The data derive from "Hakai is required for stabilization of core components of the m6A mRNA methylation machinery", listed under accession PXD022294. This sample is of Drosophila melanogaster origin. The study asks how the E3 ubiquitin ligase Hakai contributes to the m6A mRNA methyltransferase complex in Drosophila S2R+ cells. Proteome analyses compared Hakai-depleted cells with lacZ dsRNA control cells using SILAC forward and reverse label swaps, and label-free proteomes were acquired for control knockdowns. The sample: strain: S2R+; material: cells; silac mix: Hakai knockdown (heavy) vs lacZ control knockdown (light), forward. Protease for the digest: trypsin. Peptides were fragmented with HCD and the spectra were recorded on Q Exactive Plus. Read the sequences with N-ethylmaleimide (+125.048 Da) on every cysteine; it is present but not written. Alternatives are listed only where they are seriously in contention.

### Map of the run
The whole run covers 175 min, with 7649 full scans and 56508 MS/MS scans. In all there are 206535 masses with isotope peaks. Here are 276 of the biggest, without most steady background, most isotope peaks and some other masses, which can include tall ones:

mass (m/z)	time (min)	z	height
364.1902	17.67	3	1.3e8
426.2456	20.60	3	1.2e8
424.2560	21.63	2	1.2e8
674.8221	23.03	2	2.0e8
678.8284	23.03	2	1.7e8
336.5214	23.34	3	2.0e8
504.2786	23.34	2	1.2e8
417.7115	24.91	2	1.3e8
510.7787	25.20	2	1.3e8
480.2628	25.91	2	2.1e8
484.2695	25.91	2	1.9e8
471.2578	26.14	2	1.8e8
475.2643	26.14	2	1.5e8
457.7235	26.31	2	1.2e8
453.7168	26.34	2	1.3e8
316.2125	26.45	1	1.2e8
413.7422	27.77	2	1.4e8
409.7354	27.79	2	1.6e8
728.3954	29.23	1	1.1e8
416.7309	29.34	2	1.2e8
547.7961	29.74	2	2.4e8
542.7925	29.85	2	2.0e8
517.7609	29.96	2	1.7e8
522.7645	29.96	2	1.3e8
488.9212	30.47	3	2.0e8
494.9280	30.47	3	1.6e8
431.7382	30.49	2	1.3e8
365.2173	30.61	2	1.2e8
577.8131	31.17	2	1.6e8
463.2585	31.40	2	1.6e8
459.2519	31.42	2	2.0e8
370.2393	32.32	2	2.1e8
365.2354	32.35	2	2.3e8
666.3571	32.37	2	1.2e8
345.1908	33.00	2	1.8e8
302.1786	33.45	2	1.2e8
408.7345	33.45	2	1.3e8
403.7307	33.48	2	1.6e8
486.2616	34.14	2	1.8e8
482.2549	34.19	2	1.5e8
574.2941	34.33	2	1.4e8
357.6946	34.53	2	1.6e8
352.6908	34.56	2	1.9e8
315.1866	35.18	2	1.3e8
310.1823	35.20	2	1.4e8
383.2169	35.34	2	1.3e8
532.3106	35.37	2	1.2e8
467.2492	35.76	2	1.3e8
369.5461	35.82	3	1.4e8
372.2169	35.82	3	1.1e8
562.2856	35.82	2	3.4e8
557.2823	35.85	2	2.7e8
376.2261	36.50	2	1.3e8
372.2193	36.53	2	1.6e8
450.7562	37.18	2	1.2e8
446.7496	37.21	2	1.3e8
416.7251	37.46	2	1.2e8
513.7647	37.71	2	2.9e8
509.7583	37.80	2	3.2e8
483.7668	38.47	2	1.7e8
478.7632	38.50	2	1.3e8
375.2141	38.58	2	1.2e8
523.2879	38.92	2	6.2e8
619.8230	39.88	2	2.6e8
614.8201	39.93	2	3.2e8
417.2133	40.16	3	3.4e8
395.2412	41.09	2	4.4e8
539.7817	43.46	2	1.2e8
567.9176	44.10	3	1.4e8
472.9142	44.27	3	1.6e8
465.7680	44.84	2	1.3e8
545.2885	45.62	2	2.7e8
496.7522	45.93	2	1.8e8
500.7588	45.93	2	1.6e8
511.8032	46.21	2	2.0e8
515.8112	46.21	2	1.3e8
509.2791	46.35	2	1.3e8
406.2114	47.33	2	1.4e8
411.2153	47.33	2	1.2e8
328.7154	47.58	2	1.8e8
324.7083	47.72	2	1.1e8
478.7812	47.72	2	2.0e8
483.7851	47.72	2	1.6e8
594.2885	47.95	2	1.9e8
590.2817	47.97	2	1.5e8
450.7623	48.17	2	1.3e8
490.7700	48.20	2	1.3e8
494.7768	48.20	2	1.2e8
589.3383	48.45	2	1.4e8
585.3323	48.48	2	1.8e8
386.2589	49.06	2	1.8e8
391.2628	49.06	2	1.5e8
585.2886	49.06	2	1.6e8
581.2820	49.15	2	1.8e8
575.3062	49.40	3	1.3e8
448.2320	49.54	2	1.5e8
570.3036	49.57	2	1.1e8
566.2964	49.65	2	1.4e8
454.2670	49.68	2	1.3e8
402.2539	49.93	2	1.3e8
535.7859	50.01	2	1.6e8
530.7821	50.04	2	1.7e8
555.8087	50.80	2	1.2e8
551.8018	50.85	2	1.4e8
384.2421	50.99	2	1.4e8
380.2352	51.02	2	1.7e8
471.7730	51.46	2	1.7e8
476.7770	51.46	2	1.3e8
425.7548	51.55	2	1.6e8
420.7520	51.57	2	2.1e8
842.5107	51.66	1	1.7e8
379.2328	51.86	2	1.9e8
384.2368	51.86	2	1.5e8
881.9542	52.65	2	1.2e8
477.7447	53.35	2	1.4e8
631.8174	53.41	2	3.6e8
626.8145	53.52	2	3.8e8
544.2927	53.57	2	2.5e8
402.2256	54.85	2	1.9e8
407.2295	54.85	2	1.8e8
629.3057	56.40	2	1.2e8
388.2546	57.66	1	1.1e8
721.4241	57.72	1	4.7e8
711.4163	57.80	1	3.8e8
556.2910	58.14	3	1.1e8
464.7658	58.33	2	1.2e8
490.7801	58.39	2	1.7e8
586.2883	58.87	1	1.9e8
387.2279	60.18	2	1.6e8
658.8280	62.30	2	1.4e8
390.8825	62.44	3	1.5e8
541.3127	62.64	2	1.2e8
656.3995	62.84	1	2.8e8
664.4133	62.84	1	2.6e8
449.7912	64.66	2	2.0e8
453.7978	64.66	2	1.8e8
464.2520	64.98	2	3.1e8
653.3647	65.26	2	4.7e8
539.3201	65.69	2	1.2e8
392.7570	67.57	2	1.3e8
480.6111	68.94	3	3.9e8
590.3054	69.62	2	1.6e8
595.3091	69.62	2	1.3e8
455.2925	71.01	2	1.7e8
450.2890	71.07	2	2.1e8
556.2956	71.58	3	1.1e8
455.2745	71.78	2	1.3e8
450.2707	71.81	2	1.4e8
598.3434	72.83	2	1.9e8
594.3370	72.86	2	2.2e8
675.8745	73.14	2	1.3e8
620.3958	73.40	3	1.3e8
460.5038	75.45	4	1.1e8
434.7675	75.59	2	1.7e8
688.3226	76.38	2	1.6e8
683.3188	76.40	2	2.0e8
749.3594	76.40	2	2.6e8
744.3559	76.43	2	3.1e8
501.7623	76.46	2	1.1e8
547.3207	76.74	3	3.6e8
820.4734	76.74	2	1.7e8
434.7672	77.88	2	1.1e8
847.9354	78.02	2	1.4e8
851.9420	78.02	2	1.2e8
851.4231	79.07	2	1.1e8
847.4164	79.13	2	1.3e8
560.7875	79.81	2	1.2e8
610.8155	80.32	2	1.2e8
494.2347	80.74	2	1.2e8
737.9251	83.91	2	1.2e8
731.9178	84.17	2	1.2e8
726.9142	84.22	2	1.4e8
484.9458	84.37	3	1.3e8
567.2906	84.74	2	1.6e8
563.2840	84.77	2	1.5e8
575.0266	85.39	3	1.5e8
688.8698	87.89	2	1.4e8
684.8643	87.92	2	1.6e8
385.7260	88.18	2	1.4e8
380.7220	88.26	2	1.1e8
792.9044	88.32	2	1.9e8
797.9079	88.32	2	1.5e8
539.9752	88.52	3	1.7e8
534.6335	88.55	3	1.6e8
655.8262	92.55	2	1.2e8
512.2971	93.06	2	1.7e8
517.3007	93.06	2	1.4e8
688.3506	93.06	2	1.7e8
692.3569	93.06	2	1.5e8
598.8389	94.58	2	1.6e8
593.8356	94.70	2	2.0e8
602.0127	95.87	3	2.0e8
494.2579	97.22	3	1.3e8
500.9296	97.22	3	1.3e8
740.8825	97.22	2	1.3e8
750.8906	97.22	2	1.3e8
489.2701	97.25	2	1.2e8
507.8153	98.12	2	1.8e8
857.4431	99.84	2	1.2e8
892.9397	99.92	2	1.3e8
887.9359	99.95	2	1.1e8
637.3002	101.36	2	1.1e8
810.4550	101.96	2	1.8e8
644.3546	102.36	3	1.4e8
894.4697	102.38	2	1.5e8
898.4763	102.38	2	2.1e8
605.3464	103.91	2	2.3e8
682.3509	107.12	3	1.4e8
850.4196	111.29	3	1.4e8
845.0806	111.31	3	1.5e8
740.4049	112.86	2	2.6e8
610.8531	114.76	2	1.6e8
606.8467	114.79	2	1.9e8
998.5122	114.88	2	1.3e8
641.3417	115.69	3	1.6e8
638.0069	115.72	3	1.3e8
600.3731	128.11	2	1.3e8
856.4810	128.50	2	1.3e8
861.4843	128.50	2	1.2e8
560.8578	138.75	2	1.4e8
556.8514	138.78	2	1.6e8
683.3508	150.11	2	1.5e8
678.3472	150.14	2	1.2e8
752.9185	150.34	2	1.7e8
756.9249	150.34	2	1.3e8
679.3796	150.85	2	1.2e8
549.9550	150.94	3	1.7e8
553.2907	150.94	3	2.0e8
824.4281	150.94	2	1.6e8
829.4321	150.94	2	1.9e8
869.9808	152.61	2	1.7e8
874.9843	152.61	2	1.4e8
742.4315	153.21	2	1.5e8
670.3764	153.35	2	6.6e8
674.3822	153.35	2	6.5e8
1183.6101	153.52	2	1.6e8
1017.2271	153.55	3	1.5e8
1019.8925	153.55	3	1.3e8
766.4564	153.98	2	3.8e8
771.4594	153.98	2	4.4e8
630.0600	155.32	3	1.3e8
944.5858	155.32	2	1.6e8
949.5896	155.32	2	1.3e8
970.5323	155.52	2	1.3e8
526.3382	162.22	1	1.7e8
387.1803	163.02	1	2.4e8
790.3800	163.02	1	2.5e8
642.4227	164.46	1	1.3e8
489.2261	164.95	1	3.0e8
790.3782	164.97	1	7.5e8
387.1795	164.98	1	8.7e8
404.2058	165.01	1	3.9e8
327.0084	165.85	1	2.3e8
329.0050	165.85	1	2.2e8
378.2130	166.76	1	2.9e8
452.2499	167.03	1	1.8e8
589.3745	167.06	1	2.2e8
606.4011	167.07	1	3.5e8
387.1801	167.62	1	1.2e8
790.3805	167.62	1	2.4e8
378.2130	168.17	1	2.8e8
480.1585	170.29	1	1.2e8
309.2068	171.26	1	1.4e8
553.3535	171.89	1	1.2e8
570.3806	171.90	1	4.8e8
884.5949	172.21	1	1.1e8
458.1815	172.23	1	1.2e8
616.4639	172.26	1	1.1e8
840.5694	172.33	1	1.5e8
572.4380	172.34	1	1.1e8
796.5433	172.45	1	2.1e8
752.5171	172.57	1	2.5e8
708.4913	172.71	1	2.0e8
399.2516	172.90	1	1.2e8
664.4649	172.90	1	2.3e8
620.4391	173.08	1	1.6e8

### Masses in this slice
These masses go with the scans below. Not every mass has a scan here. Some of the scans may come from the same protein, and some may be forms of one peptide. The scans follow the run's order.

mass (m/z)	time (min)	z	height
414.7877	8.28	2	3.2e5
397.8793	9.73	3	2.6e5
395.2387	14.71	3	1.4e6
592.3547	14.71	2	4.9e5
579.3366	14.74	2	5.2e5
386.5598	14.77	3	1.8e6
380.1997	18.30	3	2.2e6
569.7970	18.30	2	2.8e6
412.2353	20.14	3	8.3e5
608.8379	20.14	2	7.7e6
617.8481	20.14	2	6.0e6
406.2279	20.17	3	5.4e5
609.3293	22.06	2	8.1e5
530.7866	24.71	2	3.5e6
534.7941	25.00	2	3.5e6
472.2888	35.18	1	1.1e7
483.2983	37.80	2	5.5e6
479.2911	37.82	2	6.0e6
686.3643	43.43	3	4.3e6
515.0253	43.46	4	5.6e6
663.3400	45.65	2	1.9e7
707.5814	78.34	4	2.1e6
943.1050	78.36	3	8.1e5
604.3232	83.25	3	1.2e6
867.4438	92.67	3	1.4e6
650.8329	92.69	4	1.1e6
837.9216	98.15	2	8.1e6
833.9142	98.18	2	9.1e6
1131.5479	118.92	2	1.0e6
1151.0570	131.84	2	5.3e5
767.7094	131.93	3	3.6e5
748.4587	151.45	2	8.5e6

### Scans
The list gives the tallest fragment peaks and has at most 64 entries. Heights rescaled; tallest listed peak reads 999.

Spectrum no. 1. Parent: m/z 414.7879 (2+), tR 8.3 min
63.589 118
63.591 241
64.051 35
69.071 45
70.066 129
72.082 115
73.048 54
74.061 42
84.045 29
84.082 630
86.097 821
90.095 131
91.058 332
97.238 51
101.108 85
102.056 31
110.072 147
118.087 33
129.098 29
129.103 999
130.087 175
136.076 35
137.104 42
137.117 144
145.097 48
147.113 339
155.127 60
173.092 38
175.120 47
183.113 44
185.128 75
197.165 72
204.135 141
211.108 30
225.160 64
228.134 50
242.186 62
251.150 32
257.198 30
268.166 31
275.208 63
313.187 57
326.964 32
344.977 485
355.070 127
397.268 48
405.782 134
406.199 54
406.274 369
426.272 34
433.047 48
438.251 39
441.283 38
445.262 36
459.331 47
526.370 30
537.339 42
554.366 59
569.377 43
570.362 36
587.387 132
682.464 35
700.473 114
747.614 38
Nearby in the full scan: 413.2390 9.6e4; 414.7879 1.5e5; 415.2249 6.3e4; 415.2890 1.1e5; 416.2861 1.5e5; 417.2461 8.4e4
Assigned peaks: 147.113 y1 +K, 275.208 y2 +K, 459.331 y4 +AL, 587.387 y5 +Q, 700.473 y6 +I, 242.186 b2 +KI, 441.283 b4 +QA, 554.366 b5 +L, 682.464 b6 +K, 129.103 y1-H2O, 130.087 y1-NH3, 257.198 y2-H2O, 570.362 y5-NH3, 225.160 b2-NH3, 537.339 b5-NH3, 101.108 a1, 526.370 a5, 405.782 p-H2O++, 406.274 p-NH3++, 313.187 internal IQA, 426.272 internal IQAL, 84.045 imm. Q-NH3, 84.082 imm. K-NH3, 86.097 imm. L/I
ID: KIQALKK
Probability correct: 99%
Source protein: AT08590p (Ccdc6, Q8IHE7)

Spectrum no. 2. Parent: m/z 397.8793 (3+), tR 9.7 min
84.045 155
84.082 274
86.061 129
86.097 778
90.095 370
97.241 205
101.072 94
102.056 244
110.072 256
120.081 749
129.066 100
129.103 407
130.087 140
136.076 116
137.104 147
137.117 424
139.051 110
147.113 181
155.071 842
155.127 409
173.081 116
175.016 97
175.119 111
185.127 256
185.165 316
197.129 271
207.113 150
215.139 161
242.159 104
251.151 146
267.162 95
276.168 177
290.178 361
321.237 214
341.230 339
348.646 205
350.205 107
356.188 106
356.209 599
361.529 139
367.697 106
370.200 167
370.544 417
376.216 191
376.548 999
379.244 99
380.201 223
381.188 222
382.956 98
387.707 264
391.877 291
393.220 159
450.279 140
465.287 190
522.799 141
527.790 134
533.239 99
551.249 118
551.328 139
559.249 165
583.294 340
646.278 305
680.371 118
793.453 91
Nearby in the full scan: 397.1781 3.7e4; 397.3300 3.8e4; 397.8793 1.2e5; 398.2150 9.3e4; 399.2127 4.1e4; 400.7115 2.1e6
Assigned peaks: 185.127 y1 +R[Label:13C(6)15N(4)], 321.237 y2 +K[Label:13C(6)15N(2)], 450.279 y3 +E, 551.328 y4 +T, 276.168 y4++, 680.371 y5 +E, 793.453 y6 +L, 465.287 y7++ +K[Label:13C(6)15N(2)], 522.799 y8++ +D, 267.162 y4-H2O++, 376.548 p-CH4SO+++, 391.877 p-H2O+++, 84.045 imm. E-H2O, 86.097 imm. L/I, 102.056 imm. E
ID: M[Oxidation]DK[Label:13C(6)15N(2)]LETEK[Label:13C(6)15N(2)]R[Label:13C(6)15N(4)]
Probability correct: 95%
Source protein: AT08590p (Ccdc6, Q8IHE7)

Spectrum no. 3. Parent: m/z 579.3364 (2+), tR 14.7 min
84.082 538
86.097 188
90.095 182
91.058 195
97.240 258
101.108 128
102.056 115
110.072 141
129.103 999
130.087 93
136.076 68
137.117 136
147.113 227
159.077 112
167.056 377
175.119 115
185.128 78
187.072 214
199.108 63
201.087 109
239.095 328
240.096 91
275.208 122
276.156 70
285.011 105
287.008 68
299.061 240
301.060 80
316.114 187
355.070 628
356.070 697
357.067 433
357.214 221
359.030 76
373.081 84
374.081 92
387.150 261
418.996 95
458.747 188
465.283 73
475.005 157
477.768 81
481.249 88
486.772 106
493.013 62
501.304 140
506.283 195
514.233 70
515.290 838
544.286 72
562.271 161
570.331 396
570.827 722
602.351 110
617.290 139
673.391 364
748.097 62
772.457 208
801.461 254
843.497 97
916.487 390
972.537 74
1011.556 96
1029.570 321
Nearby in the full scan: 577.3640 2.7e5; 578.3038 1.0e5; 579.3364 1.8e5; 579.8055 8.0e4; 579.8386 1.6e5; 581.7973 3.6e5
Assigned peaks: 147.113 y1 +K, 276.156 y2 +E, 801.461 y6, 916.487 y7 +D, 458.747 y7++, 1029.570 y8 +L, 515.290 y8++, 357.214 b3 +KLD, 1011.556 b8, 506.283 b8++, 129.103 y1-H2O, 130.087 y1-NH3, 101.108 a1, 570.331 p-H2O++, 570.827 p-NH3++, 84.082 imm. K-NH3, 86.097 imm. L/I, 102.056 imm. E
ID: KLDQLRQEK
Probability correct: 99%
Source protein: AT08590p (Ccdc6, Q8IHE7)

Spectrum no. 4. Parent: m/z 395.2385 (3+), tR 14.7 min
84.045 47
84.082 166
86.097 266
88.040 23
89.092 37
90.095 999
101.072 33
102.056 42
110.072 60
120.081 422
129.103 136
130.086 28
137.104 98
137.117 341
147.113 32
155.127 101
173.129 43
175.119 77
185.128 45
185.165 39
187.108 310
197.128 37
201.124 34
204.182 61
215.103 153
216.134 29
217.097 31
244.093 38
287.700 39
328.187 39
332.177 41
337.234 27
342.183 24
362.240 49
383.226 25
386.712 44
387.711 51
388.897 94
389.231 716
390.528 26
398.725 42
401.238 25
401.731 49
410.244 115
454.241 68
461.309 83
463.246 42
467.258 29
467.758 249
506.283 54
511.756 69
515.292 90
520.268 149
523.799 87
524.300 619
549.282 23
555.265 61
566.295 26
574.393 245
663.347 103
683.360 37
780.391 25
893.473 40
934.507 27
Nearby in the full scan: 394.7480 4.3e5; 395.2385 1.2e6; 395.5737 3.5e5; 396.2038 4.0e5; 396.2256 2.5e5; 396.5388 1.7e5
Assigned peaks: 155.127 y1 +K[Label:13C(6)15N(2)], 410.244 y6++, 934.507 y7 +D, 467.758 y7++, 524.300 y8++ +L, 515.292 b8++, 137.117 y1-H2O, 401.238 y6-H2O++, 401.731 y6-NH3++, 337.234 a3, 389.231 p-H2O+++, 84.045 imm. E-H2O, 86.097 imm. L/I, 88.040 imm. D, 101.072 imm. Q, 102.056 imm. E
ID: K[Label:13C(6)15N(2)]LDQLR[Label:13C(6)15N(4)]QEK[Label:13C(6)15N(2)]
Probability correct: 85%
Source protein: AT08590p (Ccdc6, Q8IHE7)

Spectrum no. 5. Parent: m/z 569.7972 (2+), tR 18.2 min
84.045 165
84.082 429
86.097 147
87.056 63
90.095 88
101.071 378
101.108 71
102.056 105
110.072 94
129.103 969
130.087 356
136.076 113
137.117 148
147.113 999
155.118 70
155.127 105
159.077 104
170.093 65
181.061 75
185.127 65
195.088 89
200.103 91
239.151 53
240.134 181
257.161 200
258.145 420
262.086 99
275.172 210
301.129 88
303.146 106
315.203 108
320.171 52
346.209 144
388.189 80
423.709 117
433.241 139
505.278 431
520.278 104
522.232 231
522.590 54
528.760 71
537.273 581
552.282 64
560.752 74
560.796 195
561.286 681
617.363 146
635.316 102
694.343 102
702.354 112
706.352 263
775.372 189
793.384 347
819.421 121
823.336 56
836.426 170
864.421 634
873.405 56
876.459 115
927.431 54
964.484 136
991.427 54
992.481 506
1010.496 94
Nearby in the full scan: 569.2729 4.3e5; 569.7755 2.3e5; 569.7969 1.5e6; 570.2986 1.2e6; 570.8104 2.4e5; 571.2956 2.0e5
Assigned peaks: 147.113 y1 +K, 275.172 y2 +Q, 346.209 y3 +A, 433.241 y4 +S, 617.363 y6 +LA, 819.421 y8 +SD, 320.171 b2 +YR, 522.232 b4 +SD, 635.316 b5 +L, 706.352 b6 +A, 793.384 b7 +S, 864.421 b8 +A, 992.481 b9 +Q, 129.103 y1-H2O, 130.087 y1-NH3, 257.161 y2-H2O, 258.145 y2-NH3, 303.146 b2-NH3, 775.372 b7-H2O, 388.189 b7-H2O++, 423.709 b8-H2O++, 836.426 a8, 964.484 a9, 560.796 p-H2O++, 561.286 p-NH3++, 159.077 internal AS, 185.127 internal LA, 200.103 internal AQ, 84.045 imm. Q-NH3, 84.082 imm. K-NH3, 86.097 imm. L/I, 101.071 imm. Q, 101.108 imm. K, 136.076 imm. Y
ID: YRSDLASAQK
Probability correct: 99%
Source protein: AT08590p (Ccdc6, Q8IHE7)

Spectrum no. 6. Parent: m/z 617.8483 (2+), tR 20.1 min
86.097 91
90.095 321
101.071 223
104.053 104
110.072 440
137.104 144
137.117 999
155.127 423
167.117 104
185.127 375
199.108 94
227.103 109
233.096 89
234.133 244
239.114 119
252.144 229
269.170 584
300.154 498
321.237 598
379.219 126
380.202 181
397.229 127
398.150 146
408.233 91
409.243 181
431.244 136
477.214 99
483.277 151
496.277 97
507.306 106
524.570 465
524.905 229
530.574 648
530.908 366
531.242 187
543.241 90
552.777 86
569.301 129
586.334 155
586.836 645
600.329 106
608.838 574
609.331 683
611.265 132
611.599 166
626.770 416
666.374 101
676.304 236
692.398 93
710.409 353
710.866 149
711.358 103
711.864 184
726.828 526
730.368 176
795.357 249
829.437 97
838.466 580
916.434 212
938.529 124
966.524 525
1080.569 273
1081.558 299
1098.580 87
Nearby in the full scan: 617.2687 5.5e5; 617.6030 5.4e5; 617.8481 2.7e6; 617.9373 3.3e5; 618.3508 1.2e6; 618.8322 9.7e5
Assigned peaks: 155.127 y1 +K[Label:13C(6)15N(2)], 269.170 y2 +N, 397.229 y3 +Q, 409.243 b3 +R[Label:13C(6)15N(4)]IE, 496.277 b4 +S, 710.409 b6 +LT, 838.466 b7 +Q, 966.524 b8 +Q, 1080.569 b9 +N, 137.117 y1-H2O, 252.144 y2-NH3, 379.219 y3-H2O, 380.202 y3-NH3, 692.398 b6-H2O, 938.529 a8, 608.838 p-H2O++, 609.331 p-NH3++, 86.097 imm. L/I, 101.071 imm. Q
ID: R[Label:13C(6)15N(4)]IESLTQQNK[Label:13C(6)15N(2)]
Probability correct: 99%
Source protein: AT08590p (Ccdc6, Q8IHE7)

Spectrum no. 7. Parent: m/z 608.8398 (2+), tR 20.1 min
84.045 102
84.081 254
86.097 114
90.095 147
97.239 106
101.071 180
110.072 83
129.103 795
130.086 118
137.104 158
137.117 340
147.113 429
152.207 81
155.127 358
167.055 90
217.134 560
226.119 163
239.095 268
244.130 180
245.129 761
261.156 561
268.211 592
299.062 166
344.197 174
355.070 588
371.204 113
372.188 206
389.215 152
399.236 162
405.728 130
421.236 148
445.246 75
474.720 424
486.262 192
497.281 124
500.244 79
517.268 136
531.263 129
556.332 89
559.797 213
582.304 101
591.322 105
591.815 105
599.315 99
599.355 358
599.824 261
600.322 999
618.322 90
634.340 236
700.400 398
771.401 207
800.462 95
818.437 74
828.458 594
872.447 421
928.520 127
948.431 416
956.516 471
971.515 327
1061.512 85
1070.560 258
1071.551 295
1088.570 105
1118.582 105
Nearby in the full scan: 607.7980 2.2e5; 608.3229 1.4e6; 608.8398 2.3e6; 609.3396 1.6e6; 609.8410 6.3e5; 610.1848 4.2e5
Assigned peaks: 147.113 y1 +K, 261.156 y2 +N, 389.215 y3 +Q, 517.268 y4 +Q, 618.322 y5 +T, 818.437 y7 +SL, 399.236 b3 +RIE, 599.355 b5 +SL, 700.400 b6 +T, 828.458 b7 +Q, 956.516 b8 +Q, 1070.560 b9 +N, 129.103 y1-H2O, 130.086 y1-NH3, 244.130 y2-NH3, 371.204 y3-H2O, 372.188 y3-NH3, 500.244 y4-NH3, 405.728 b7-H2O++, 800.462 a7, 928.520 a8, 600.322 p-NH3++, 84.045 imm. E-H2O, 84.081 imm. K-NH3, 86.097 imm. L/I, 101.071 imm. Q
ID: RIESLTQQNK
Probability correct: 99%
Source protein: AT08590p (Ccdc6, Q8IHE7)

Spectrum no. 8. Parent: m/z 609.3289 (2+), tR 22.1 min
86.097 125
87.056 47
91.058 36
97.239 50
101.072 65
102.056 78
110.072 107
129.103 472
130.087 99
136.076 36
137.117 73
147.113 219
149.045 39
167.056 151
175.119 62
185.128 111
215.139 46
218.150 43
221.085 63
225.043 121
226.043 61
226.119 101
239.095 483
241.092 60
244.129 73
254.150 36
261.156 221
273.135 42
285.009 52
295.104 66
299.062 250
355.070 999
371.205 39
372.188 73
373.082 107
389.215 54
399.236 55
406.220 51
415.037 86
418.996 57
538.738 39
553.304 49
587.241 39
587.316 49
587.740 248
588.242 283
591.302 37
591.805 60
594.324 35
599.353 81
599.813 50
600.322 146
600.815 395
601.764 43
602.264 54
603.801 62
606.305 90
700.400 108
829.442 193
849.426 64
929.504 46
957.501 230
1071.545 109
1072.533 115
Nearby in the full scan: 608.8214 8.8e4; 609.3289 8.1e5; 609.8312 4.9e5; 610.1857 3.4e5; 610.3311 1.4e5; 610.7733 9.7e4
Compared with scan 7, the neutral mass is about 0.98 Da heavier. Recurring here: scan 7's b3, b5, b6, y1, y2 and y3. Shifted by that mass: scan 7's b7 to 829.442, b8 to 957.501, b9 to 1071.545.
Assigned peaks: 147.113 y1 +K, 261.156 y2 +N, 389.215 y3 +Q, 399.236 b3 +RIE, 599.353 b5 +SL, 700.400 b6 +T, 829.442 b7 +Q[Deamidated], 957.501 b8 +Q, 1071.545 b9 +N, 129.103 y1-H2O, 130.087 y1-NH3, 244.129 y2-NH3, 371.205 y3-H2O, 372.188 y3-NH3, 406.220 b7-H2O++, 929.504 a8, 600.322 p-H2O++, 600.815 p-NH3++, 86.097 imm. L/I, 87.056 imm. N, 101.072 imm. Q, 102.056 imm. E
ID: RIESLTQ[Deamidated]QNK
Probability correct: 99%
Source protein: AT08590p (Ccdc6, Q8IHE7)

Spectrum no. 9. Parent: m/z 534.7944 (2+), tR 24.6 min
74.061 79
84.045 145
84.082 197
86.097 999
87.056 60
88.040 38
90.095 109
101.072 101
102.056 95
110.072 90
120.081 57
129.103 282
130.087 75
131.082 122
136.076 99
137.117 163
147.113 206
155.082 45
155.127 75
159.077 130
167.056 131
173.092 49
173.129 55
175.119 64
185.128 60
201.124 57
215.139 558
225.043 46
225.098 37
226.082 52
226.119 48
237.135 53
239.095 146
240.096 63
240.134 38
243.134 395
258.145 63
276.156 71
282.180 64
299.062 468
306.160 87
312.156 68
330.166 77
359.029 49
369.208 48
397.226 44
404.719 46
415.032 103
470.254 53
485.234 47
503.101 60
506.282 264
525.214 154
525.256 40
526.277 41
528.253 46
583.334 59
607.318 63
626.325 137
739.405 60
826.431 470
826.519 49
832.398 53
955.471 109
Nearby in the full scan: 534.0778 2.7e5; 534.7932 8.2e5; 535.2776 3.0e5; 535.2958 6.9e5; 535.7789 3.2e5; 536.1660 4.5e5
Against scan 6, this peptide measures about 166.11 Da lighter. The peaks in common include scan 6's y1 and y3. Shifted by that mass: that scan's b3 to 243.134 (b2 here), b4 to 330.166 (b3 here).
Assigned peaks: 155.127 y1 +K[Label:13C(6)15N(2)], 397.226 y3 +QN, 626.325 y5 +TQ, 739.405 y6 +L, 243.134 b2 +IE, 330.166 b3 +S, 137.117 y1-H2O, 404.719 y7-H2O++, 312.156 b3-H2O, 215.139 a2, 526.277 p-NH3++, 74.061 imm. T, 84.045 imm. E-H2O, 86.097 imm. L/I, 87.056 imm. N, 101.072 imm. Q, 102.056 imm. E
ID: IESLTQQNK[Label:13C(6)15N(2)]
Probability correct: 55%
Source protein: AT08590p (Ccdc6, Q8IHE7), if the peptide is right

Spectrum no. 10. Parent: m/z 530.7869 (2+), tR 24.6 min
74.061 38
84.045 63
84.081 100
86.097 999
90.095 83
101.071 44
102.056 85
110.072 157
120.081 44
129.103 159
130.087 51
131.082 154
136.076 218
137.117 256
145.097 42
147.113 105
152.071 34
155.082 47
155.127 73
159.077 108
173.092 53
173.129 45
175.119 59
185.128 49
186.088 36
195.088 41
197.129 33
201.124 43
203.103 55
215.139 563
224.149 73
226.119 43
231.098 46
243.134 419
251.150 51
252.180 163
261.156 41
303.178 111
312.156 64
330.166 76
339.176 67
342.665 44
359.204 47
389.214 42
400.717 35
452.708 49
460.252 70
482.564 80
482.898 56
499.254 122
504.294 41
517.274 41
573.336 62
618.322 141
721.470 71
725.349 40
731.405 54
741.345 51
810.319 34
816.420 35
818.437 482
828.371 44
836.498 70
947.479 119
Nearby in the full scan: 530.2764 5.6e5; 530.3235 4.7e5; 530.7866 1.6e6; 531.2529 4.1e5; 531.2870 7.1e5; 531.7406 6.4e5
Compared with scan 7, the neutral mass is about 156.11 Da lighter. Shared peaks include scan 7's y1, y2, y3, y4, y5 and y7. Shifted by that mass: scan 7's b3 to 243.134 (b2 here).
Assigned peaks: 147.113 y1 +K, 261.156 y2 +N, 389.214 y3 +Q, 517.274 y4 +Q, 618.322 y5 +T, 731.405 y6 +L, 818.437 y7 +S, 947.479 y8 +E, 243.134 b2 +IE, 330.166 b3 +S, 129.103 y1-H2O, 130.087 y1-NH3, 400.717 y7-H2O++, 312.156 b3-H2O, 215.139 a2, 173.129 internal SL-CO, 201.124 internal SL, 74.061 imm. T, 84.045 imm. E-H2O, 84.081 imm. K-NH3, 86.097 imm. L/I, 101.071 imm. Q, 102.056 imm. E
ID: IESLTQQNK
Probability correct: 99%
Source protein: AT08590p (Ccdc6, Q8IHE7)

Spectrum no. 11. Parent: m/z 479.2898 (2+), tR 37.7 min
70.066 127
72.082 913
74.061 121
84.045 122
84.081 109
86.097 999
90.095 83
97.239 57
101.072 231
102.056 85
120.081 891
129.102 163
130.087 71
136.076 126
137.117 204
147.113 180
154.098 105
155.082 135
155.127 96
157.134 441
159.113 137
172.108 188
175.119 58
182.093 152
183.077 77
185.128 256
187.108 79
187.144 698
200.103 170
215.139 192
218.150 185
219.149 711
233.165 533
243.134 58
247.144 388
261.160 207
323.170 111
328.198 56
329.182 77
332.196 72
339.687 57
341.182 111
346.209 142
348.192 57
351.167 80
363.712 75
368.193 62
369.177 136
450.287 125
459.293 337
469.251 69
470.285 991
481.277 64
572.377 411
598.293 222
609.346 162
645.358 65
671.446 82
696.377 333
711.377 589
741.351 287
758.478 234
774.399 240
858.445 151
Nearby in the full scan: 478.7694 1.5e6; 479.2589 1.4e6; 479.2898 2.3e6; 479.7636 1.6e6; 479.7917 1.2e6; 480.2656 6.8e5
Assigned peaks: 147.113 y1 +K, 218.150 y2 +A, 346.209 y3 +Q, 459.293 y4 +I, 572.377 y5 +I, 671.446 y6 +V, 758.478 y7 +S, 200.103 b2 +QA, 129.102 y1-H2O, 130.087 y1-NH3, 328.198 y3-H2O, 329.182 y3-NH3, 182.093 b2-H2O, 183.077 b2-NH3, 368.193 b4-H2O, 369.177 b4-NH3, 481.277 b5-H2O, 101.072 a1, 172.108 a2, 470.285 p-H2O++, 72.082 imm. V, 84.045 imm. Q-NH3, 84.081 imm. K-NH3, 86.097 imm. L/I
ID: QASVIIQAK
Probability correct: 99%
Source protein: AT08590p (Ccdc6, Q8IHE7)

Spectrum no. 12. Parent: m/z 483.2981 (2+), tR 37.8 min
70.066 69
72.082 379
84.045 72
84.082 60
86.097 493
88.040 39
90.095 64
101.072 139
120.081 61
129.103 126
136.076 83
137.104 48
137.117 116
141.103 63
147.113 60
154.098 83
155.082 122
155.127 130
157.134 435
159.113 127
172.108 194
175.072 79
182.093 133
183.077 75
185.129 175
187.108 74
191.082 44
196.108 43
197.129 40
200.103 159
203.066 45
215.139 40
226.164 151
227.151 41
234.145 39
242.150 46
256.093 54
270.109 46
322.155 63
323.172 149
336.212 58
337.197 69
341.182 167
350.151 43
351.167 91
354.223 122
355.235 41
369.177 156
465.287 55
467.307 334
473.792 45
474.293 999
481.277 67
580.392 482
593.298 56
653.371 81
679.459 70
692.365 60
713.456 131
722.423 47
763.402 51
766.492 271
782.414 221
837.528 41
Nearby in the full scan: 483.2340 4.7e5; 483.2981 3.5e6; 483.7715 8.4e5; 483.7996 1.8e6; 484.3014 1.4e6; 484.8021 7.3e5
Against scan 11, the neutral mass is about 8.02 Da heavier. Recurring here: that scan's b2. Moved by the same mass: scan 11's y1 to 155.127, y2 to 226.164, y3 to 354.223, y4 to 467.307, y5 to 580.392.
Assigned peaks: 155.127 y1 +K[Label:13C(6)15N(2)], 226.164 y2 +A, 354.223 y3 +Q, 467.307 y4 +I, 580.392 y5 +I, 679.459 y6 +V, 766.492 y7 +S, 837.528 y8 +A, 200.103 b2 +QA, 137.117 y1-H2O, 336.212 y3-H2O, 337.197 y3-NH3, 182.093 b2-H2O, 183.077 b2-NH3, 270.109 b3-NH3, 369.177 b4-NH3, 481.277 b5-H2O, 722.423 b7-H2O, 101.072 a1, 172.108 a2, 474.293 p-H2O++, 159.113 internal SV-CO, 187.108 internal SV, 242.150 internal IQ, 355.235 internal IIQ, 72.082 imm. V, 84.045 imm. Q-NH3, 86.097 imm. L/I
ID: QASVIIQAK[Label:13C(6)15N(2)]
Probability correct: 99%
Source protein: AT08590p (Ccdc6, Q8IHE7)

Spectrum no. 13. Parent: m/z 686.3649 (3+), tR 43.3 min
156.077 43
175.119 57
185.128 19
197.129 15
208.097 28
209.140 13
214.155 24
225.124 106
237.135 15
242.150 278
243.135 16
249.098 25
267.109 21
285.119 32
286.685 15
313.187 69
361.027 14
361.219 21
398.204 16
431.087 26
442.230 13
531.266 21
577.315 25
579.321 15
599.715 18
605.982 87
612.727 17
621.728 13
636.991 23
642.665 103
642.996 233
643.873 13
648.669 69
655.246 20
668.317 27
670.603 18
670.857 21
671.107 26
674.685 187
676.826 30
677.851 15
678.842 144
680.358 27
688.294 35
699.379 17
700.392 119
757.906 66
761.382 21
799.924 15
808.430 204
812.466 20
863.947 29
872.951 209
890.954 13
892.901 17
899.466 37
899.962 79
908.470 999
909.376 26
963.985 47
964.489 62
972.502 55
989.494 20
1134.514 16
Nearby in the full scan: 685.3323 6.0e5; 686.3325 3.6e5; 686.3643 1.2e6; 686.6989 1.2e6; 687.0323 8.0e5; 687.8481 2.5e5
Assigned peaks: 175.119 y1 +R, 286.685 y4++ +QLR, 579.321 y9++, 700.392 y11++ +NK, 757.906 y12++ +D, 808.430 y13++ +T, 872.951 y14++ +E, 908.470 y15++ +A, 605.982 y15+++, 972.502 y16++ +Q, 648.669 y16+++, 242.150 b2 +LQ, 313.187 b3 +A, 442.230 b4 +E, 678.842 b12++, 799.924 y13-NH3++, 899.466 y15-H2O++, 899.962 y15-NH3++, 963.985 y16-NH3++, 225.124 b2-NH3, 214.155 a2, 680.358 p-H2O+++, 243.135 internal LE, 964.489 y16-NH3++ iso1
ID: LQAETDNKQTNLEQLRR
Probability correct: 99%
Source protein: AT08590p (Ccdc6, Q8IHE7)

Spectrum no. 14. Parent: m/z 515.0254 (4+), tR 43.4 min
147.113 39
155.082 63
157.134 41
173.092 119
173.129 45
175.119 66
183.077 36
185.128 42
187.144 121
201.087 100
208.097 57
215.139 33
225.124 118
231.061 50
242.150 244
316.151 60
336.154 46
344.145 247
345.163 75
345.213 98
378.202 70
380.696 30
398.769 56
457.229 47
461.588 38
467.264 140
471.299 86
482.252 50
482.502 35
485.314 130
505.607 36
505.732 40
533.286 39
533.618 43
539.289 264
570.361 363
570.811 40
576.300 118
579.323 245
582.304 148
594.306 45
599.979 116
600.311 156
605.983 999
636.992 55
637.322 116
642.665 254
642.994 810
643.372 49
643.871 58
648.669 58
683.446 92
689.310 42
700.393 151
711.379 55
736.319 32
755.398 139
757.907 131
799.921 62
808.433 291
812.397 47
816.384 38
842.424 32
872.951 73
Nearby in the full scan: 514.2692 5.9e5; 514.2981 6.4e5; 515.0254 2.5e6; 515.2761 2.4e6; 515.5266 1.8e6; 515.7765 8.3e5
The same neutral mass as scan 13, at another charge and at about the same time. The peaks in common include that scan's y1, y9++, y11++, y12++, y13++, y14++, y15+++ and y16+++.
Assigned peaks: 175.119 y1 +R, 579.323 y9++, 643.372 y10++ +K, 700.393 y11++ +N, 467.264 y11+++, 757.907 y12++ +D, 505.607 y12+++, 808.433 y13++ +T, 539.289 y13+++, 872.951 y14++ +E, 582.304 y14+++, 605.983 y15+++ +A, 648.669 y16+++ +Q, 242.150 b2 +LQ, 570.811 y9-NH3++, 799.921 y13-NH3++, 225.124 b2-NH3, 173.092 internal AE-CO, 183.077 internal AE-H2O, 201.087 internal AE, 643.871 y10++ iso1
ID: LQAETDNKQTNLEQLRR
Probability correct: 99%
Source protein: AT08590p (Ccdc6, Q8IHE7)
Likely interfering peptide: DDLLPKPTK (2+, m/z 513.80): 147.113 y1, 231.061 b2, 344.145 b3, 345.213 y3, 457.229 b4, 570.361 y5, 683.446 y6

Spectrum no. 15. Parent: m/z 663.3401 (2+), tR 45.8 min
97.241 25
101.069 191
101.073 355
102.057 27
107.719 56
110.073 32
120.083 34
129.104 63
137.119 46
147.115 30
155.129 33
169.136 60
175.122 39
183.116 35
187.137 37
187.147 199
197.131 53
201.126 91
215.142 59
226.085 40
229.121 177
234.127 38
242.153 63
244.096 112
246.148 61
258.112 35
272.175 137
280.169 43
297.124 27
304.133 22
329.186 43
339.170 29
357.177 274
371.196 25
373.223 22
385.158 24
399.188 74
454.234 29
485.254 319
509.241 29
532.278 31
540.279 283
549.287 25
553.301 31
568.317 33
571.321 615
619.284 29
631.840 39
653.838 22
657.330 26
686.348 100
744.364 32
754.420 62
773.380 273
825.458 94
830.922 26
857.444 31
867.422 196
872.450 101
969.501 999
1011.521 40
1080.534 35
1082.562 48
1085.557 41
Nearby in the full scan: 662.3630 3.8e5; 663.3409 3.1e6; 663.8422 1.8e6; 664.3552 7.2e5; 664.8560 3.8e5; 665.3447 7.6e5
Assigned peaks: 175.122 y1 +R, 272.175 y2 +P, 373.223 y3 +T, 571.321 y5 +PT, 686.348 y6 +D, 773.380 y7 +S, 872.450 y8 +V, 969.501 y9 +P, 485.254 y9++, 549.287 y10++ +Q, 229.121 b2 +LD, 357.177 b3 +Q, 454.234 b4 +P, 553.301 b5 +V, 1080.534 y10-NH3, 540.279 y10-H2O++, 339.170 b3-H2O, 201.126 a2, 329.186 a3, 169.136 internal PV-CO, 197.131 internal PV, 244.096 internal DQ, 399.188 internal PVSD
ID: LDQPVSDPTTPR
Probability correct: 99%
Source protein: AT08590p (Ccdc6, Q8IHE7)

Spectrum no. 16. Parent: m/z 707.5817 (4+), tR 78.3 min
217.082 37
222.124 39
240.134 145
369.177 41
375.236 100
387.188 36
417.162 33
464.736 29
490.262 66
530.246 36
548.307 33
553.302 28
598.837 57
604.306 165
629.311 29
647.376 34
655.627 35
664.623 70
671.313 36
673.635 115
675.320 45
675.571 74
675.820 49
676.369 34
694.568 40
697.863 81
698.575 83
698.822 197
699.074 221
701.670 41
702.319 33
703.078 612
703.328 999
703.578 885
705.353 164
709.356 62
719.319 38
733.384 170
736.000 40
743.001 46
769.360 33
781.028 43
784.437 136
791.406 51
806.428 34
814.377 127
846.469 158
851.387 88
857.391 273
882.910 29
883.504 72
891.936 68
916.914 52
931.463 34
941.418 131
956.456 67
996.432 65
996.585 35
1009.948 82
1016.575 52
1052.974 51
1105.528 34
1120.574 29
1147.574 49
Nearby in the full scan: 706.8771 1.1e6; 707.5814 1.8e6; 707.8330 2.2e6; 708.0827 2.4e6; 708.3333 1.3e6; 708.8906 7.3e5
Assigned peaks: 375.236 y3 +LSR, 490.262 y4 +D, 604.306 y5 +N, 705.353 y6 +T, 941.418 y14++, 1009.948 y15++ +H, 673.635 y15+++, 719.319 y16+++ +H, 743.001 y17+++ +A, 814.377 y19+++ +TL, 857.391 y20+++ +E, 675.320 y21++++ +K, 387.188 b3 +EKE, 240.134 b2-H2O, 369.177 b3-H2O, 791.406 b7-H2O, 464.736 b8-H2O++, 996.432 b15-H2O++, 1052.974 b16-H2O++, 703.078 p-H2O++++, 703.328 p-NH3++++, 675.571 y21++++ iso1, 675.820 y21++++ iso2, 703.578 p-NH3++++ iso1
ID: EKETLAHHYEREEECLTNDLSR
Probability correct: 90%
Source protein: AT08590p (Ccdc6, Q8IHE7)

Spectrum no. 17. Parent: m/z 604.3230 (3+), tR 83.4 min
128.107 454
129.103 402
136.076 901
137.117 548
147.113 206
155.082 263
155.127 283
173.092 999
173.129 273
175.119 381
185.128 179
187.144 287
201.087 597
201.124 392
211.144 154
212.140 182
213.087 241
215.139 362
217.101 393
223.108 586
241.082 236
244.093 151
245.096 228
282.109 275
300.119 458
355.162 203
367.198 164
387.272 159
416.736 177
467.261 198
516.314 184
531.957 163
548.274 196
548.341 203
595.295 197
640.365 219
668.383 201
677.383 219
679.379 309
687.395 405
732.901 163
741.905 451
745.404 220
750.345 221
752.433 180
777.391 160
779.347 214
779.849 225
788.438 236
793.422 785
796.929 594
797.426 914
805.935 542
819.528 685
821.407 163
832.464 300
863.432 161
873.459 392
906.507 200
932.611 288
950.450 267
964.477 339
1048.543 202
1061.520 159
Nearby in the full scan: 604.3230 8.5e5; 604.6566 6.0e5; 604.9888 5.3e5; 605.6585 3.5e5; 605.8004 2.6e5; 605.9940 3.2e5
Assigned peaks: 155.127 y1 +K[Label:13C(6)15N(2)], 819.528 y7, 932.611 y8 +I, 548.341 y9++ +Y, 677.383 y11++ +EE, 741.905 y12++ +E, 805.935 y13++ +Q, 201.087 b2 +AE, 137.117 y1-H2O, 668.383 y11-H2O++, 732.901 y12-H2O++, 796.929 y13-H2O++, 797.426 y13-NH3++, 173.092 a2, 136.076 imm. Y
ID: AEQEEEYISNTLLK[Label:13C(6)15N(2)]K[Label:13C(6)15N(2)]
Probability correct: 99%
Source protein: AT08590p (Ccdc6, Q8IHE7)

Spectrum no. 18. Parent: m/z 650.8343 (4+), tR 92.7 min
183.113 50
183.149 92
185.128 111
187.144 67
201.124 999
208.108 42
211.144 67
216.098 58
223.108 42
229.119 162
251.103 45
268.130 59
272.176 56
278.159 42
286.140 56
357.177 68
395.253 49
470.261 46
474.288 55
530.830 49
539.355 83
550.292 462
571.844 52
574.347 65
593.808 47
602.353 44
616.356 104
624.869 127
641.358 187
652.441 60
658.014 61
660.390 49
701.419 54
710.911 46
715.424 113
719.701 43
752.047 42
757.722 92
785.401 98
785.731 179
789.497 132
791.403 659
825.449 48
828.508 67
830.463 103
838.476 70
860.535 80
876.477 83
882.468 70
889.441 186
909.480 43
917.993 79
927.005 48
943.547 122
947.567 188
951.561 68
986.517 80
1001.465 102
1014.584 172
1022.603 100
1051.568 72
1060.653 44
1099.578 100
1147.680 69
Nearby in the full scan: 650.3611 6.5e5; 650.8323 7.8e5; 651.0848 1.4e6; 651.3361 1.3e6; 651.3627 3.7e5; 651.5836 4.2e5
Assigned peaks: 185.128 y1 +R[Label:13C(6)15N(4)], 539.355 y4 +QIL, 652.441 y5 +I, 789.497 y6 +H, 395.253 y6++, 860.535 y7 +A, 947.567 y8 +S, 474.288 y8++, 1060.653 y9 +L, 530.830 y9++, 1147.680 y10 +S, 574.347 y10++, 624.869 y11++ +T, 660.390 y12++ +A, 710.911 y13++ +T, 825.449 y16++ +GGD, 882.468 y17++ +N, 917.993 y18++ +A, 986.517 y19++ +H, 658.014 y19+++, 719.701 y21+++ +NA, 757.722 y22+++ +N, 791.403 y23+++ +T, 593.808 y23++++, 229.119 b2 +DI, 616.356 y11-NH3++, 909.480 y18-NH3++, 201.124 a2, 216.098 internal TN
ID: DITNNAHANGGDTATSLSAHIQILR[Label:13C(6)15N(4)]
Probability correct: 99%
Source protein: AT08590p (Ccdc6, Q8IHE7)

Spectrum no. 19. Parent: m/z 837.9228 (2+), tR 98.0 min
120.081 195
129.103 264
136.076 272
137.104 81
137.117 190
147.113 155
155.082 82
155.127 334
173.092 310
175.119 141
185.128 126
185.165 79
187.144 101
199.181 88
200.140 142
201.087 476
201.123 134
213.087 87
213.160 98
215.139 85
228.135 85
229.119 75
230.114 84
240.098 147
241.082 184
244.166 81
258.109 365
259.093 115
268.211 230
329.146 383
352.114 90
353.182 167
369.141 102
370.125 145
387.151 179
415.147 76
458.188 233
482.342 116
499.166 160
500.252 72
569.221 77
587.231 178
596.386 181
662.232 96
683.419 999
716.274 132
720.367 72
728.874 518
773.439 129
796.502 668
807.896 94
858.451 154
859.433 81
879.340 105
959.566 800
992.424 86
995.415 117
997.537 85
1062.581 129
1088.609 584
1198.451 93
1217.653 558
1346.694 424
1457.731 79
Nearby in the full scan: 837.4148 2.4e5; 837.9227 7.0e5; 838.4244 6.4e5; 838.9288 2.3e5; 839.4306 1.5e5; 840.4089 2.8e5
Against scan 17, this peptide measures about 136.12 Da lighter. Recurring here: that scan's b2 and y1. Shifted by that mass: that scan's y7 to 683.419 (y6 here), y8 to 796.502 (y7 here).
Assigned peaks: 155.127 y1 +K[Label:13C(6)15N(2)], 268.211 y2 +L, 482.342 y4 +TL, 596.386 y5 +N, 683.419 y6 +S, 796.502 y7 +I, 959.566 y8 +Y, 1088.609 y9 +E, 1217.653 y10 +E, 1346.694 y11 +E, 201.087 b2 +AE, 329.146 b3 +Q, 458.188 b4 +E, 587.231 b5 +E, 716.274 b6 +E, 879.340 b7 +Y, 992.424 b8 +I, 137.117 y1-H2O, 1457.731 y12-NH3, 728.874 y12-H2O++, 569.221 b5-H2O, 173.092 a2, 187.144 internal TL-CO, 201.123 internal IS, 215.139 internal TL, 230.114 internal EQ-CO, 240.098 internal EQ-H2O, 241.082 internal EE-H2O, 258.109 internal EQ, 259.093 internal EE, 369.141 internal EQE-H2O, 387.151 internal EQE, 136.076 imm. Y
ID: AEQEEEYISNTLLK[Label:13C(6)15N(2)]
Probability correct: 99%
Source protein: AT08590p (Ccdc6, Q8IHE7)

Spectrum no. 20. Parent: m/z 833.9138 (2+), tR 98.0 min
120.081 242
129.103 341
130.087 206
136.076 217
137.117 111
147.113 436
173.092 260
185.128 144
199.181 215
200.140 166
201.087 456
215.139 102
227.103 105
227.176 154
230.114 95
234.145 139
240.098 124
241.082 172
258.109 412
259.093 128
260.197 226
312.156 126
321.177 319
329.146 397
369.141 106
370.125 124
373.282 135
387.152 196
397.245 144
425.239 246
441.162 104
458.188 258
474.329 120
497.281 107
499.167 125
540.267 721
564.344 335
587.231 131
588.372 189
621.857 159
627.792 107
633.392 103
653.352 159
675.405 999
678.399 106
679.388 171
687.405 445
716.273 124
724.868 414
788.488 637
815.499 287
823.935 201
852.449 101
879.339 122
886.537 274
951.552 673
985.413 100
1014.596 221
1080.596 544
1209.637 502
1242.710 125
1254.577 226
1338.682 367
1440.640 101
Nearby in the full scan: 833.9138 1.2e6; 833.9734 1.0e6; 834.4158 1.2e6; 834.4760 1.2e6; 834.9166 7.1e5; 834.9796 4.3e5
Against scan 19, this peptide measures about 8.02 Da lighter. Shared peaks include that scan's b2, b3, b4, b5, b6 and b7. Shifted by that mass: scan 19's y1 to 147.113, y2 to 260.197, y4 to 474.329, y5 to 588.372, y6 to 675.405.
Assigned peaks: 147.113 y1 +K, 260.197 y2 +L, 373.282 y3 +L, 474.329 y4 +T, 588.372 y5 +N, 675.405 y6 +S, 788.488 y7 +I, 951.552 y8 +Y, 1080.596 y9 +E, 1209.637 y10 +E, 1338.682 y11 +E, 201.087 b2 +AE, 329.146 b3 +Q, 458.188 b4 +E, 587.231 b5 +E, 716.273 b6 +E, 879.339 b7 +Y, 129.103 y1-H2O, 130.087 y1-NH3, 724.868 y12-H2O++, 441.162 b4-NH3, 173.092 a2, 199.181 internal LL-CO, 215.139 internal TL, 227.176 internal LL, 230.114 internal EQ-CO, 240.098 internal EQ-H2O, 241.082 internal EE-H2O, 258.109 internal EQ, 259.093 internal EE, 369.141 internal EQE-H2O, 387.152 internal EQE, 136.076 imm. Y
ID: AEQEEEYISNTLLK
Probability correct: 99%
Source protein: AT08590p (Ccdc6, Q8IHE7)

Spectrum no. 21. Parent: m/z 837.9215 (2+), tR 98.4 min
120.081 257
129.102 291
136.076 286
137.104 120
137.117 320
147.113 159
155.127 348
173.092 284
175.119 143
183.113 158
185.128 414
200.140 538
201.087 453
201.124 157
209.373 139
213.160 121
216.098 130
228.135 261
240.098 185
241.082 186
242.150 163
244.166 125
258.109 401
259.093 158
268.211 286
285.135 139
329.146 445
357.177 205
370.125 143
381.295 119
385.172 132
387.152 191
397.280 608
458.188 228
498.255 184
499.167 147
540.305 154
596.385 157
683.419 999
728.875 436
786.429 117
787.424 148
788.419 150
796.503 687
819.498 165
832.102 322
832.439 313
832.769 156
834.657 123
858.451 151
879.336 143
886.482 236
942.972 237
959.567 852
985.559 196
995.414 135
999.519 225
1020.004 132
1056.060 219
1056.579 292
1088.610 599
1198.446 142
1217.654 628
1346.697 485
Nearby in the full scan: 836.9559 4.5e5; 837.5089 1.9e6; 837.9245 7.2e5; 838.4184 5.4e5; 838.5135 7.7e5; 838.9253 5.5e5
Same precursor as scan 19 and at about the same time. The peaks in common include that scan's y2, y5, y6, y7, y8, y9, y10 and y11.
Assigned peaks: 155.127 y1 +K[Label:13C(6)15N(2)], 268.211 y2 +L, 381.295 y3 +L, 596.385 y5 +NT, 683.419 y6 +S, 796.503 y7 +I, 959.567 y8 +Y, 1088.610 y9 +E, 1217.654 y10 +E, 1346.697 y11 +E, 201.087 b2 +AE, 329.146 b3 +Q, 458.188 b4 +E, 879.336 b7 +EEY, 137.117 y1-H2O, 728.875 y12-H2O++, 173.092 a2, 183.113 internal IS-H2O, 201.124 internal IS, 216.098 internal NT, 240.098 internal EQ-H2O, 241.082 internal EE-H2O, 258.109 internal EQ, 259.093 internal EE, 387.152 internal EQE, 136.076 imm. Y
ID: AEQEEEYISNTLLK[Label:13C(6)15N(2)]
Probability correct: 99%
Source protein: AT08590p (Ccdc6, Q8IHE7)

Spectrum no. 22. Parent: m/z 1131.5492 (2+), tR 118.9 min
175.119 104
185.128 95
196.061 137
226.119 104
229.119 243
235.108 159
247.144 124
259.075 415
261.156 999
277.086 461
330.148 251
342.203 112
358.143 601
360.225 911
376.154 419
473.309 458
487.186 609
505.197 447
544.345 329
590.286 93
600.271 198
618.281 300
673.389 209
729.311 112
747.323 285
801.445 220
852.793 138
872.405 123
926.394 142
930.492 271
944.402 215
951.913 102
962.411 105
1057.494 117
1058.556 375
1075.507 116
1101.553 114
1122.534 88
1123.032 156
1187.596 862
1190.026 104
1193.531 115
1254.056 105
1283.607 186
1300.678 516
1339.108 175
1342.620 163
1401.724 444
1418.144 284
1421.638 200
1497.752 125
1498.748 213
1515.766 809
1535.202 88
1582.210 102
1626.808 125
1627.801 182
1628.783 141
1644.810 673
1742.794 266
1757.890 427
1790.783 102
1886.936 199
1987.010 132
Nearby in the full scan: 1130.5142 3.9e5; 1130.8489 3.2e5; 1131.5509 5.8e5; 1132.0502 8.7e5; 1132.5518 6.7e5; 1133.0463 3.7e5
Assigned peaks: 261.156 y2 +NK, 360.225 y3 +V, 473.309 y4 +L, 544.345 y5 +A, 673.389 y6 +E, 801.445 y7 +Q, 930.492 y8 +E, 1058.556 y9 +Q, 1187.596 y10 +E, 1300.678 y11 +L, 1401.724 y12 +T, 1515.766 y13 +N, 1644.810 y14 +E, 1757.890 y15 +L, 1886.936 y16 +E, 277.086 b2 +EM[Oxidation], 376.154 b3 +V, 505.197 b4 +E, 618.281 b5 +L, 747.323 b6 +E, 962.411 b8 +NT, 1075.507 b9 +L, 1497.752 y13-H2O, 1498.748 y13-NH3, 1626.808 y14-H2O, 259.075 b2-H2O, 358.143 b3-H2O, 487.186 b4-H2O, 600.271 b5-H2O, 729.311 b6-H2O, 944.402 b8-H2O, 1057.494 b9-H2O, 590.286 a5, 1122.534 p-H2O++, 1123.032 p-NH3++, 185.128 internal AL, 229.119 internal VE, 342.203 internal VEL, 1627.801 y14-H2O iso1
ID: EM[Oxidation]VELENTLEQEQEALVNK
Probability correct: 99%
Source protein: AT08590p (Ccdc6, Q8IHE7)

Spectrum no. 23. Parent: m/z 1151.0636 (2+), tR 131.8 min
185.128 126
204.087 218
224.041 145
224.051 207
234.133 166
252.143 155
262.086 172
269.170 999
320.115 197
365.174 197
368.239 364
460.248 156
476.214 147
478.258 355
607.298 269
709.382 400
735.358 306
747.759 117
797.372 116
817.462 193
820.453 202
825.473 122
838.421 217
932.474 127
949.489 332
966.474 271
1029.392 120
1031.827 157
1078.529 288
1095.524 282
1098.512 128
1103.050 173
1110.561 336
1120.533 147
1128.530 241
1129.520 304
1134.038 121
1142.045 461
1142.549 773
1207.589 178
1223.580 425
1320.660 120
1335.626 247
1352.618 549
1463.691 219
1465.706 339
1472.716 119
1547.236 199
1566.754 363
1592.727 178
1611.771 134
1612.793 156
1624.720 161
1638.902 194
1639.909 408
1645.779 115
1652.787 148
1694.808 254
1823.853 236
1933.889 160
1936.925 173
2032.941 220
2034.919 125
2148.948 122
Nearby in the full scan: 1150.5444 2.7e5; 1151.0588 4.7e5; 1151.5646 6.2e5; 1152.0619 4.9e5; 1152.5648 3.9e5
Assigned peaks: 269.170 y2 +NK[Label:13C(6)15N(2)], 368.239 y3 +V, 709.382 y5 +CL, 838.421 y6 +E, 966.474 y7 +Q, 1095.524 y8 +E, 1223.580 y9 +Q, 1352.618 y10 +E, 1465.706 y11 +L, 1566.754 y12 +T, 1694.808 y13 +Q, 1823.853 y14 +E, 1936.925 y15 +L, 365.174 b2 +CK[Label:13C(6)15N(2)], 478.258 b3 +L, 607.298 b4 +E, 735.358 b5 +Q, 949.489 b7 +TL, 1078.529 b8 +E, 1335.626 b10 +QE, 1463.691 b11 +Q, 1592.727 b12 +E, 1933.889 b14 +CL, 2032.941 b15 +V, 252.143 y2-NH3, 460.248 b3-H2O, 932.474 b7-NH3, 1142.045 p-H2O++, 1142.549 p-NH3++
ID: CK[Label:13C(6)15N(2)]LEQTLEQEQECLVNK[Label:13C(6)15N(2)]
Probability correct: 99%
Source protein: AT08590p (Ccdc6, Q8IHE7)

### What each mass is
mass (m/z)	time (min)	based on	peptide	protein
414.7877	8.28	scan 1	KIQALKK	Ccdc6
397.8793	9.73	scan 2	M[Oxidation]DK[Label:13C(6)15N(2)]LETEK[Label:13C(6)15N(2)]R[Label:13C(6)15N(4)]	Ccdc6
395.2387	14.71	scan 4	K[Label:13C(6)15N(2)]LDQLR[Label:13C(6)15N(4)]QEK[Label:13C(6)15N(2)]	Ccdc6
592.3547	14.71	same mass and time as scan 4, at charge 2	K[Label:13C(6)15N(2)]LDQLR[Label:13C(6)15N(4)]QEK[Label:13C(6)15N(2)]	Ccdc6
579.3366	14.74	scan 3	KLDQLRQEK	Ccdc6
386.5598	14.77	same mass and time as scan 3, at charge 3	KLDQLRQEK	Ccdc6
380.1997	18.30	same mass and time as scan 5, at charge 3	YRSDLASAQK	Ccdc6
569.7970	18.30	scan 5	YRSDLASAQK	Ccdc6
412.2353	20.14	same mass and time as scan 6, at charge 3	R[Label:13C(6)15N(4)]IESLTQQNK[Label:13C(6)15N(2)]	Ccdc6
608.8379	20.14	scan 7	RIESLTQQNK	Ccdc6
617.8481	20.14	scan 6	R[Label:13C(6)15N(4)]IESLTQQNK[Label:13C(6)15N(2)]	Ccdc6
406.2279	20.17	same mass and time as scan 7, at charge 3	RIESLTQQNK	Ccdc6
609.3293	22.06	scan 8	RIESLTQ[Deamidated]QNK	Ccdc6
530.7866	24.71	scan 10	IESLTQQNK	Ccdc6
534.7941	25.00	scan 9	IESLTQQNK[Label:13C(6)15N(2)] (uncertain)	Ccdc6, if the peptide is right
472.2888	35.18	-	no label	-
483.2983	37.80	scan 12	QASVIIQAK[Label:13C(6)15N(2)]	Ccdc6
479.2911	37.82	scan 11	QASVIIQAK	Ccdc6
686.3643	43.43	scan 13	LQAETDNKQTNLEQLRR	Ccdc6
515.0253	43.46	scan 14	LQAETDNKQTNLEQLRR	Ccdc6
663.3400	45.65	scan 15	LDQPVSDPTTPR	Ccdc6
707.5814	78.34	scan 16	EKETLAHHYEREEECLTNDLSR	Ccdc6
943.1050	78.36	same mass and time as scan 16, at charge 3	EKETLAHHYEREEECLTNDLSR	Ccdc6
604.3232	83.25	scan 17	AEQEEEYISNTLLK[Label:13C(6)15N(2)]K[Label:13C(6)15N(2)]	Ccdc6
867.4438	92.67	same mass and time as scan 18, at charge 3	DITNNAHANGGDTATSLSAHIQILR[Label:13C(6)15N(4)]	Ccdc6
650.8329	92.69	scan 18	DITNNAHANGGDTATSLSAHIQILR[Label:13C(6)15N(4)]	Ccdc6
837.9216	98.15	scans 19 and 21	AEQEEEYISNTLLK[Label:13C(6)15N(2)]	Ccdc6
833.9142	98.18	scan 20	AEQEEEYISNTLLK	Ccdc6
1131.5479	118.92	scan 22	EM[Oxidation]VELENTLEQEQEALVNK	Ccdc6
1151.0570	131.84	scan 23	CK[Label:13C(6)15N(2)]LEQTLEQEQECLVNK[Label:13C(6)15N(2)]	Ccdc6
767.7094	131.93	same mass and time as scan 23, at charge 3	CK[Label:13C(6)15N(2)]LEQTLEQEQECLVNK[Label:13C(6)15N(2)]	Ccdc6
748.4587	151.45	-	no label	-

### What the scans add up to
- Scans 1, 2, 3, 4, 5, 6, 7, 8, 10, 11, 12, 13, 14, 15, 16, 17, 18, 19, 20, 21, 22 and 23: 15 peptides of AT08590p (Ccdc6, Q8IHE7). These scans cover residues 69-78, 103-180, 188-223, 228-236, 242-278 and 284-293 of its 571 residues. Scan 9 may belong here too.